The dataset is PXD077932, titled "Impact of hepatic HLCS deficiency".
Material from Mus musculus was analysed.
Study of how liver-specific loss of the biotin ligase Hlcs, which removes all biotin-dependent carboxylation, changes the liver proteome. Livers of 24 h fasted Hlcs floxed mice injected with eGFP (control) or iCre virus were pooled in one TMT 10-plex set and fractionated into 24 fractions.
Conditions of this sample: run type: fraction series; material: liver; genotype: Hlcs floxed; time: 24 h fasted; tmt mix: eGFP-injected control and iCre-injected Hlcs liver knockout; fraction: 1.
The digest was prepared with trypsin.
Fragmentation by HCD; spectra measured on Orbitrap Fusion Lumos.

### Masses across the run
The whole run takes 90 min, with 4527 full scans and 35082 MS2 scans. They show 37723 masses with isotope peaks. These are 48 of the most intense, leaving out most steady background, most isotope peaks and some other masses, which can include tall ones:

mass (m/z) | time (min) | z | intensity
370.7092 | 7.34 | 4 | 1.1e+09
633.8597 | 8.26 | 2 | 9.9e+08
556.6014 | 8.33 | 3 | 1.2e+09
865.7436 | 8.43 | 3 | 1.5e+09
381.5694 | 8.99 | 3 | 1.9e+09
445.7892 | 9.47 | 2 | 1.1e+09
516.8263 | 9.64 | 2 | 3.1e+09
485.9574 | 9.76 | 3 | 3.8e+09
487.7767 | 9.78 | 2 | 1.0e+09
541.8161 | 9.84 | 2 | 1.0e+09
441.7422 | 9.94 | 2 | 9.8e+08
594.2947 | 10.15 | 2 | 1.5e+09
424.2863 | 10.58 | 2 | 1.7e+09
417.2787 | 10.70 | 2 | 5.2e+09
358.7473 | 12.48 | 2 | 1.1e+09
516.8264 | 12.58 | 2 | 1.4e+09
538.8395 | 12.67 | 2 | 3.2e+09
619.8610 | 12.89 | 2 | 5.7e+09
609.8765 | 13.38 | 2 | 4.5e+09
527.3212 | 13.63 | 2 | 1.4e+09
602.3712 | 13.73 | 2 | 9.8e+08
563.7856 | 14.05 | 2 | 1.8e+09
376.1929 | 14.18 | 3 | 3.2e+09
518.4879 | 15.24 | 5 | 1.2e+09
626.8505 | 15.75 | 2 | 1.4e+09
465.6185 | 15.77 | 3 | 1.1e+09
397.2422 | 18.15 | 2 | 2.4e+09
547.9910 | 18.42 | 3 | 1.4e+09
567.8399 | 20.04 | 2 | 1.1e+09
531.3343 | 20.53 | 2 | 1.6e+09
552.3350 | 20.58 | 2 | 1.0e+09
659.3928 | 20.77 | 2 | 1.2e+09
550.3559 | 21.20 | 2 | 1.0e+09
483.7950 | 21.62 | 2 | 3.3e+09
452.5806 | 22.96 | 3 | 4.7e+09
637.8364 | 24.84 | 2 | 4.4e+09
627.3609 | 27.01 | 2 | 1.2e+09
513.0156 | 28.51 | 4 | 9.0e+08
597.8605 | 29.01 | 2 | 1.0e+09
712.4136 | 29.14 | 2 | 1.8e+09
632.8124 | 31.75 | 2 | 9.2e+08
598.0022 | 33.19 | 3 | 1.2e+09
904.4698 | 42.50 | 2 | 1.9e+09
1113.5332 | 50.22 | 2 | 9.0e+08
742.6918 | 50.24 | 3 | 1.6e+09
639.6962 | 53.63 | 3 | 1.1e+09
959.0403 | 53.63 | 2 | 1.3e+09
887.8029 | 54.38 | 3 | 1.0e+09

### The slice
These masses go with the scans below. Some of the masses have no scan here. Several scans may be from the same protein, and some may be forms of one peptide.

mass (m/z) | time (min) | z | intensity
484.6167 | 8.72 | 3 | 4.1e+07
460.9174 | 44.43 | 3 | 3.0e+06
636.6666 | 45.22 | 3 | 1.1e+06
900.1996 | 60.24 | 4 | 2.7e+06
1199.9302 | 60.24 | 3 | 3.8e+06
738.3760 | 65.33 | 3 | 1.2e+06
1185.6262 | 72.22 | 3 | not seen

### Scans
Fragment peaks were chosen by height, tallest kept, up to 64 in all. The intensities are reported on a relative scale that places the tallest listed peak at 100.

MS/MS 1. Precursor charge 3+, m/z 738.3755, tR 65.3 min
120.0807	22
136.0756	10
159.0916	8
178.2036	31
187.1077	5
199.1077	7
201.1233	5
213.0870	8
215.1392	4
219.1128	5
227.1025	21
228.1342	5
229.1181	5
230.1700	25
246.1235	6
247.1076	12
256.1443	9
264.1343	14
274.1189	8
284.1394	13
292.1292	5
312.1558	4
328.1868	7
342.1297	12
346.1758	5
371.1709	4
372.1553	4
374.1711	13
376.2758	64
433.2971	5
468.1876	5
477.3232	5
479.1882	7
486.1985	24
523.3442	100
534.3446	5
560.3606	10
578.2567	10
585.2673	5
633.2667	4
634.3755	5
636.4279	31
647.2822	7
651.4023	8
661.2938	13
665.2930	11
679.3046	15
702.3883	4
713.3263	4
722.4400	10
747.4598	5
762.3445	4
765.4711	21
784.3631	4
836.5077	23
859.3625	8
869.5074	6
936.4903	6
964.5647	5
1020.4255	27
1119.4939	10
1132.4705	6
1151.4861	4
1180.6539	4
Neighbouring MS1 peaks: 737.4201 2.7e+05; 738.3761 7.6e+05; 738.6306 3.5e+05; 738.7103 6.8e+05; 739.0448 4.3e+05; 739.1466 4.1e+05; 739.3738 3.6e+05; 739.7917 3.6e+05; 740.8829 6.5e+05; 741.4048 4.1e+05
Best hit: QYPEFPWSDVQAEIFK[TMT6plex] (confident, 99%)
From: Tubulin--tyrosine ligase-like protein 12 (Ttll12, Q3UDE2)
Peak assignments:
120.0807	22	immonium F
136.0756	10	immonium Y
159.0916	8	immonium W
178.2036	31	none
187.1077	5	none
199.1077	7	internal PE-CO
201.1233	5	none
213.0870	8	none
215.1392	4	none
219.1128	5	none
227.1025	21	internal PE
228.1342	5	internal VQ
229.1181	5	none
230.1700	25	cleaved tag
246.1235	6	none
247.1076	12	none
256.1443	9	internal PW-CO
264.1343	14	a(2)
274.1189	8	b(2)-H2O
284.1394	13	internal PW
292.1292	5	b(2)
312.1558	4	none
328.1868	7	none
342.1297	12	none
346.1758	5	none
371.1709	4	b(3)-H2O
372.1553	4	b(3)-NH3
374.1711	13	internal PEF
376.2758	64	y(1)
433.2971	5	none
468.1876	5	none
477.3232	5	none
479.1882	7	none
486.1985	24	internal PWSD
523.3442	100	y(2)
534.3446	5	none
560.3606	10	none
578.2567	10	none
585.2673	5	internal PWSDV
633.2667	4	none
634.3755	5	none
636.4279	31	y(3)
647.2822	7	b(5)-H2O
651.4023	8	none
661.2938	13	none
665.2930	11	b(5)
679.3046	15	none
702.3883	4	none
713.3263	4	internal PWSDVQ
722.4400	10	none
747.4598	5	y(4)-H2O
762.3445	4	b(6)
765.4711	21	y(4)
784.3631	4	none
836.5077	23	y(5)
859.3625	8	none
869.5074	6	none
936.4903	6	none
964.5647	5	y(6)
1020.4255	27	none
1119.4939	10	none
1132.4705	6	b(9)-H2O
1151.4861	4	none
1180.6539	4	none

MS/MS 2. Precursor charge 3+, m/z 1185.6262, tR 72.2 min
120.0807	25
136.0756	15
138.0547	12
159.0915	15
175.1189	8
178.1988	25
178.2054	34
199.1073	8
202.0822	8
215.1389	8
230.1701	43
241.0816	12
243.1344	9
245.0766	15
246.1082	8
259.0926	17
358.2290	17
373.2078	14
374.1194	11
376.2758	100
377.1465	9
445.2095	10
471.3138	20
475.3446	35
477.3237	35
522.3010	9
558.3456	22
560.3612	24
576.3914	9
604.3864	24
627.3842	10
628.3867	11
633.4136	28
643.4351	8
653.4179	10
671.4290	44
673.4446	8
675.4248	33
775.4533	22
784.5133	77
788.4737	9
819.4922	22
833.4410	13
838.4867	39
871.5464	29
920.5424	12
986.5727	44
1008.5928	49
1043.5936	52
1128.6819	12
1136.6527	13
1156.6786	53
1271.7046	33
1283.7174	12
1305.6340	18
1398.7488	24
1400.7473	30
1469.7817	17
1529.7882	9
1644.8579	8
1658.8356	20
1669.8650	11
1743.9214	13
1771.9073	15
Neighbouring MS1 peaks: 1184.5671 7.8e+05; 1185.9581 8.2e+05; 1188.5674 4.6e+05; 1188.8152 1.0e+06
Best hit: [TMT6plex]-QLSLLSDGIDEEELIEAADFQGLYAEVK[TMT6plex] at M+1 (confident, 99%)
From: Gasdermin-D (Gsdmd, Q9D8T2)
Peak assignments:
120.0807	25	immonium F
136.0756	15	immonium Y
138.0547	12	none
159.0915	15	none
175.1189	8	none
178.1988	25	none
178.2054	34	none
199.1073	8	none
202.0822	8	none
215.1389	8	internal EL-CO
230.1701	43	cleaved tag
241.0816	12	internal EE-H2O
243.1344	9	internal EL
245.0766	15	internal DE
246.1082	8	none
259.0926	17	internal EE
358.2290	17	b(1)
373.2078	14	none
374.1194	11	internal DEE
376.2758	100	y(1)
377.1465	9	none
445.2095	10	none
471.3138	20	b(2)
475.3446	35	y(2)
477.3237	35	none
522.3010	9	none
558.3456	22	b(3)
560.3612	24	none
576.3914	9	none
604.3864	24	y(3)
627.3842	10	none
628.3867	11	none
633.4136	28	none
643.4351	8	a(4)
653.4179	10	b(4)-H2O
671.4290	44	b(4)
673.4446	8	none
675.4248	33	y(4)
775.4533	22	none
784.5133	77	b(5)
788.4737	9	none
819.4922	22	none
833.4410	13	none
838.4867	39	y(5)
871.5464	29	b(6)
920.5424	12	none
986.5727	44	b(7)
1008.5928	49	y(7)
1043.5936	52	b(8)
1128.6819	12	a(9)
1136.6527	13	y(8)
1156.6786	53	b(9)
1271.7046	33	b(10)
1283.7174	12	y(9)
1305.6340	18	none
1398.7488	24	y(10)
1400.7473	30	b(11)
1469.7817	17	y(11)
1529.7882	9	b(12)
1644.8579	8	none
1658.8356	20	b(13)
1669.8650	11	y(13)
1743.9214	13	a(14)
1771.9073	15	b(14)

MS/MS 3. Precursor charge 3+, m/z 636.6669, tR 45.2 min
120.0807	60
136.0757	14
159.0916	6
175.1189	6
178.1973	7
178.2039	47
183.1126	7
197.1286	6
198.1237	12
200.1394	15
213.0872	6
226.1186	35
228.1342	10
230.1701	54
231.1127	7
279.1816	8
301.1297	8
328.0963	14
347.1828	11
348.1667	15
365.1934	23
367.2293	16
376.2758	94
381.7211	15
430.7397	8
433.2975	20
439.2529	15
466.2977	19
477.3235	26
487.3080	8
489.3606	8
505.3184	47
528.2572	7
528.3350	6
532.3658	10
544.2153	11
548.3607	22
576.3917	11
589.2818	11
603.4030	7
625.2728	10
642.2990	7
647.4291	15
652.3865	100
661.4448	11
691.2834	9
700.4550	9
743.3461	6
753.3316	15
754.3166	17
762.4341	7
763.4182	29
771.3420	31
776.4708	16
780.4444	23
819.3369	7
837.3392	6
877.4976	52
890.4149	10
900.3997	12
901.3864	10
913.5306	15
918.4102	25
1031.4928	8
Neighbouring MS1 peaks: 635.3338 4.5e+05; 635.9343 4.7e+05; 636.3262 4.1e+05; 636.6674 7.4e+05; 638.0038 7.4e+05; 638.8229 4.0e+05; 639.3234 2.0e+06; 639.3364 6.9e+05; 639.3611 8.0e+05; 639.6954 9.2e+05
Best hit: QVHYNEFIPQFEK[TMT6plex] (confident, 99%)
From: Tubulin--tyrosine ligase-like protein 12 (Ttll12, Q3UDE2)
Peak assignments:
120.0807	60	immonium F
136.0757	14	immonium Y
159.0916	6	none
175.1189	6	none
178.1973	7	none
178.2039	47	none
183.1126	7	none
197.1286	6	none
198.1237	12	internal PQ-CO
200.1394	15	a(2)
213.0872	6	none
226.1186	35	internal PQ
228.1342	10	b(2)
230.1701	54	cleaved tag
231.1127	7	none
279.1816	8	none
301.1297	8	internal HY
328.0963	14	none
347.1828	11	b(3)-H2O
348.1667	15	b(3)-NH3
365.1934	23	b(3)
367.2293	16	none
376.2758	94	y(1)
381.7211	15	y(4)-H2O++
430.7397	8	y(5)-NH3++
433.2975	20	none
439.2529	15	y(5)++
466.2977	19	none
477.3235	26	none
487.3080	8	y(2)-H2O
489.3606	8	none
505.3184	47	y(2)
528.2572	7	b(4)
528.3350	6	none
532.3658	10	none
544.2153	11	internal HYNE
548.3607	22	none
576.3917	11	none
589.2818	11	none
603.4030	7	none
625.2728	10	b(5)-NH3
642.2990	7	b(5)
647.4291	15	none
652.3865	100	y(3)
661.4448	11	none
691.2834	9	none
700.4550	9	none
743.3461	6	a(6)
753.3316	15	b(6)-H2O
754.3166	17	b(6)-NH3
762.4341	7	y(4)-H2O
763.4182	29	y(4)-NH3
771.3420	31	b(6)
776.4708	16	none
780.4444	23	y(4)
819.3369	7	none
837.3392	6	none
877.4976	52	y(5)
890.4149	10	a(7)
900.3997	12	b(7)-H2O
901.3864	10	b(7)-NH3
913.5306	15	none
918.4102	25	b(7)
1031.4928	8	b(8)

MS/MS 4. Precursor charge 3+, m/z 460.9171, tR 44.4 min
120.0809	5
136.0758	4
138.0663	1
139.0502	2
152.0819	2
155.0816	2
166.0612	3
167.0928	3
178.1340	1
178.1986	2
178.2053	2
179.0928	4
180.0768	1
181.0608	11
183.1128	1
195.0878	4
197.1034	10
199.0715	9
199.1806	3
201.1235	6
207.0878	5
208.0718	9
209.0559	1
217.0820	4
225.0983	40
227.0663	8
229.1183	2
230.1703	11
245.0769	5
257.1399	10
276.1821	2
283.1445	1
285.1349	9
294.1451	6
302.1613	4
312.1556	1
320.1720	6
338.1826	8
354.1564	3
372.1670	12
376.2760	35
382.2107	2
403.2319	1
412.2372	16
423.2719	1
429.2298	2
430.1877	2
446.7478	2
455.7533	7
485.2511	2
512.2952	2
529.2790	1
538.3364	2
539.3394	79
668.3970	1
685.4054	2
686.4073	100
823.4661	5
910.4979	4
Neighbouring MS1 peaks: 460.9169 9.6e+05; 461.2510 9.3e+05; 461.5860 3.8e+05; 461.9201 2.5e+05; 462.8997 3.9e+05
Best hit: EDLLSHFYK[TMT6plex] (confident, 99%)
From: Acyl-CoA:lysophosphatidylglycerol acyltransferase 1 (Lpgat1, Q91YX5)
Peak assignments:
120.0809	5	immonium F
136.0758	4	immonium Y
138.0663	1	none
139.0502	2	none
152.0819	2	none
155.0816	2	none
166.0612	3	none
167.0928	3	none
178.1340	1	none
178.1986	2	none
178.2053	2	none
179.0928	4	none
180.0768	1	none
181.0608	11	none
183.1128	1	internal LS-H2O
195.0878	4	none
197.1034	10	internal SH-CO
199.0715	9	none
199.1806	3	none
201.1235	6	internal LS
207.0878	5	internal SH-H2O
208.0718	9	none
209.0559	1	none
217.0820	4	a(2)
225.0983	40	internal SH
227.0663	8	b(2)-H2O
229.1183	2	internal DL
230.1703	11	cleaved tag
245.0769	5	b(2)
257.1399	10	internal HF-CO
276.1821	2	none
283.1445	1	none
285.1349	9	internal HF
294.1451	6	none
302.1613	4	none
312.1556	1	none
320.1720	6	internal LSH-H2O
338.1826	8	internal LSH
354.1564	3	internal SHF-H2O
372.1670	12	internal SHF
376.2760	35	y(1)
382.2107	2	none
403.2319	1	none
412.2372	16	y(4)++
423.2719	1	none
429.2298	2	none
430.1877	2	none
446.7478	2	y(5)-H2O++
455.7533	7	y(5)++
485.2511	2	internal LSHF
512.2952	2	y(6)++
529.2790	1	none
538.3364	2	none
539.3394	79	y(2)
668.3970	1	y(3)-H2O
685.4054	2	none
686.4073	100	y(3)
823.4661	5	y(4)
910.4979	4	y(5)

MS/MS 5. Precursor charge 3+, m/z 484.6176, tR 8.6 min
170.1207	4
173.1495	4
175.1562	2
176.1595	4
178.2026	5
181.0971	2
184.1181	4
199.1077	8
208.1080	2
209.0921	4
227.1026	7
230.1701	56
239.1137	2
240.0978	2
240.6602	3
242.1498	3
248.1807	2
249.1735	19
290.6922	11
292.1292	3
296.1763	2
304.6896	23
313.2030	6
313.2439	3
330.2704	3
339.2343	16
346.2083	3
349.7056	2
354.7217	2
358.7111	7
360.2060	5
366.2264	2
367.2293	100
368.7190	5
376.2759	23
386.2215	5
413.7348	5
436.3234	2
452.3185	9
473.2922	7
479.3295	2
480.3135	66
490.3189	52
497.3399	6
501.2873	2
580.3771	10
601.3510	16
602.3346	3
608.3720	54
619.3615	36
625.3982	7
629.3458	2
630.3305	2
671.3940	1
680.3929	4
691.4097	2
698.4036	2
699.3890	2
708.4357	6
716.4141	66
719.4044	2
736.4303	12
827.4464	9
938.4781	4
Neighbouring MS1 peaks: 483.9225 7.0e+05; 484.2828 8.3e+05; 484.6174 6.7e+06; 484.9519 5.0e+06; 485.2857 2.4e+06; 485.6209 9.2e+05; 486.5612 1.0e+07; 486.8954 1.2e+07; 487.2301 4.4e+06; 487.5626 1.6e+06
Best hit: [TMT6plex]-HLQQPENK[TMT6plex] (confident, 99%)
From: Gasdermin-D (Gsdmd, Q9D8T2)
Peak assignments:
170.1207	4	none
173.1495	4	none
175.1562	2	none
176.1595	4	none
178.2026	5	none
181.0971	2	none
184.1181	4	b(1)++
199.1077	8	internal PE-CO
208.1080	2	none
209.0921	4	internal PE-H2O
227.1026	7	internal PE
230.1701	56	cleaved tag
239.1137	2	none
240.0978	2	none
240.6602	3	b(2)++
242.1498	3	internal LQ
248.1807	2	none
249.1735	19	none
290.6922	11	none
292.1292	3	none
296.1763	2	b(3)-NH3++
304.6896	23	b(3)++
313.2030	6	none
313.2439	3	none
330.2704	3	none
339.2343	16	a(1)
346.2083	3	none
349.7056	2	y(4)-H2O++
354.7217	2	none
358.7111	7	y(4)++
360.2060	5	b(4)-NH3++
366.2264	2	none
367.2293	100	b(1)
368.7190	5	b(4)++
376.2759	23	y(1)
386.2215	5	none
413.7348	5	y(5)-H2O++
436.3234	2	none
452.3185	9	a(2)
473.2922	7	y(2)-NH3
479.3295	2	none
480.3135	66	b(2)
490.3189	52	y(2)
497.3399	6	none
501.2873	2	none
580.3771	10	a(3)
601.3510	16	y(3)-H2O
602.3346	3	y(3)-NH3
608.3720	54	b(3)
619.3615	36	y(3)
625.3982	7	none
629.3458	2	none
630.3305	2	none
671.3940	1	none
680.3929	4	none
691.4097	2	none
698.4036	2	y(4)-H2O
699.3890	2	y(4)-NH3
708.4357	6	a(4)
716.4141	66	y(4)
719.4044	2	b(4)-NH3
736.4303	12	b(4)
827.4464	9	y(5)-NH3
938.4781	4	none

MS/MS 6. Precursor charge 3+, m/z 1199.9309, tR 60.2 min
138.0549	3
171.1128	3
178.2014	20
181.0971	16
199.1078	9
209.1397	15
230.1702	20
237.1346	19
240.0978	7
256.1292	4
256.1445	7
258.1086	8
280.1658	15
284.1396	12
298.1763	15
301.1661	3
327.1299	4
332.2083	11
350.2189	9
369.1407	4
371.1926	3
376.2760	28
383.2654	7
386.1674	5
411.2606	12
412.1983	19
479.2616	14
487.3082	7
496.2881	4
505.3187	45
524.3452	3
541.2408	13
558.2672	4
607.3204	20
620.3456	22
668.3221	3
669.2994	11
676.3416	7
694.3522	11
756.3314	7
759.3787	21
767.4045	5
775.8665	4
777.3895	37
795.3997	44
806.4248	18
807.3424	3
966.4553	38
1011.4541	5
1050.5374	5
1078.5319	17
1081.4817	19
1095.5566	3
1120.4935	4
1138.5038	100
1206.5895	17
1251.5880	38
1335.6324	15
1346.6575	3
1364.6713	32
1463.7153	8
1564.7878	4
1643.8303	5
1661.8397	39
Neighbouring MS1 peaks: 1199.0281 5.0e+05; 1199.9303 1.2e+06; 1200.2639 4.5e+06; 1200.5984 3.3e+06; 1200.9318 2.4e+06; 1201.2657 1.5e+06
Best hit: HVLEQSTPWQEQSSVSLPTVLLGDC[Carbamidomethyl]WDEK[TMT6plex] (confident, 99%)
From: Gasdermin-D (Gsdmd, Q9D8T2)
Peak assignments:
138.0549	3	none
171.1128	3	internal LG
178.2014	20	none
181.0971	16	internal TP-H2O
199.1078	9	internal TP
209.1397	15	a(2)
230.1702	20	cleaved tag
237.1346	19	b(2)
240.0978	7	internal EQ-H2O
256.1292	4	none
256.1445	7	internal PW-CO
258.1086	8	internal EQ
280.1658	15	internal SLP-H2O
284.1396	12	internal PW
298.1763	15	internal SLP
301.1661	3	none
327.1299	4	none
332.2083	11	b(3)-H2O
350.2189	9	b(3)
369.1407	4	none
371.1926	3	internal LEQ
376.2760	28	y(1)
383.2654	7	internal VLLG
386.1674	5	internal QEQ
411.2606	12	internal LPTV
412.1983	19	internal PWQ
479.2616	14	b(4)
487.3082	7	y(2)-H2O
496.2881	4	none
505.3187	45	y(2)
524.3452	3	internal PTVLL
541.2408	13	y(6)++
558.2672	4	none
607.3204	20	b(5)
620.3456	22	y(3)
668.3221	3	b(11)++
669.2994	11	internal PWQEQ
676.3416	7	b(6)-H2O
694.3522	11	b(6)
756.3314	7	internal PWQEQS
759.3787	21	none
767.4045	5	a(7)
775.8665	4	b(13)++
777.3895	37	b(7)-H2O
795.3997	44	b(7)
806.4248	18	y(4)
807.3424	3	none
966.4553	38	y(5)
1011.4541	5	none
1050.5374	5	a(9)
1078.5319	17	b(9)
1081.4817	19	y(6)
1095.5566	3	none
1120.4935	4	y(7)-H2O
1138.5038	100	y(7)
1206.5895	17	b(10)
1251.5880	38	y(8)
1335.6324	15	b(11)
1346.6575	3	y(9)-H2O
1364.6713	32	y(9)
1463.7153	8	none
1564.7878	4	y(11)
1643.8303	5	y(12)-H2O
1661.8397	39	y(12)

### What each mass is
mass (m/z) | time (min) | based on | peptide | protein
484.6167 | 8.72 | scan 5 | [TMT6plex]-HLQQPENK[TMT6plex] | Gsdmd
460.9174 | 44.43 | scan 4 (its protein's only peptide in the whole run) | EDLLSHFYK[TMT6plex] | Lpgat1 (rests on one peptide)
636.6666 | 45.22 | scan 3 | QVHYNEFIPQFEK[TMT6plex] | Ttll12
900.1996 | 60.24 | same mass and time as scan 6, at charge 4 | HVLEQSTPWQEQSSVSLPTVLLGDC[Carbamidomethyl]WDEK[TMT6plex] | Gsdmd
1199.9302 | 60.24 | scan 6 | HVLEQSTPWQEQSSVSLPTVLLGDC[Carbamidomethyl]WDEK[TMT6plex] | Gsdmd
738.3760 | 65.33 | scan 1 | QYPEFPWSDVQAEIFK[TMT6plex] | Ttll12
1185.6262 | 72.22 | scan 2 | [TMT6plex]-QLSLLSDGIDEEELIEAADFQGLYAEVK[TMT6plex] at M+1 | Gsdmd

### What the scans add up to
- Scans 1 and 3: 2 peptides of Tubulin--tyrosine ligase-like protein 12 (Ttll12, Q3UDE2). These scans cover residues 520-548 of its 639 residues.
- Scans 2, 5 and 6: 3 peptides of Gasdermin-D (Gsdmd, Q9D8T2). These scans cover residues 139-146, 270-297 and 410-438 of its 487 residues.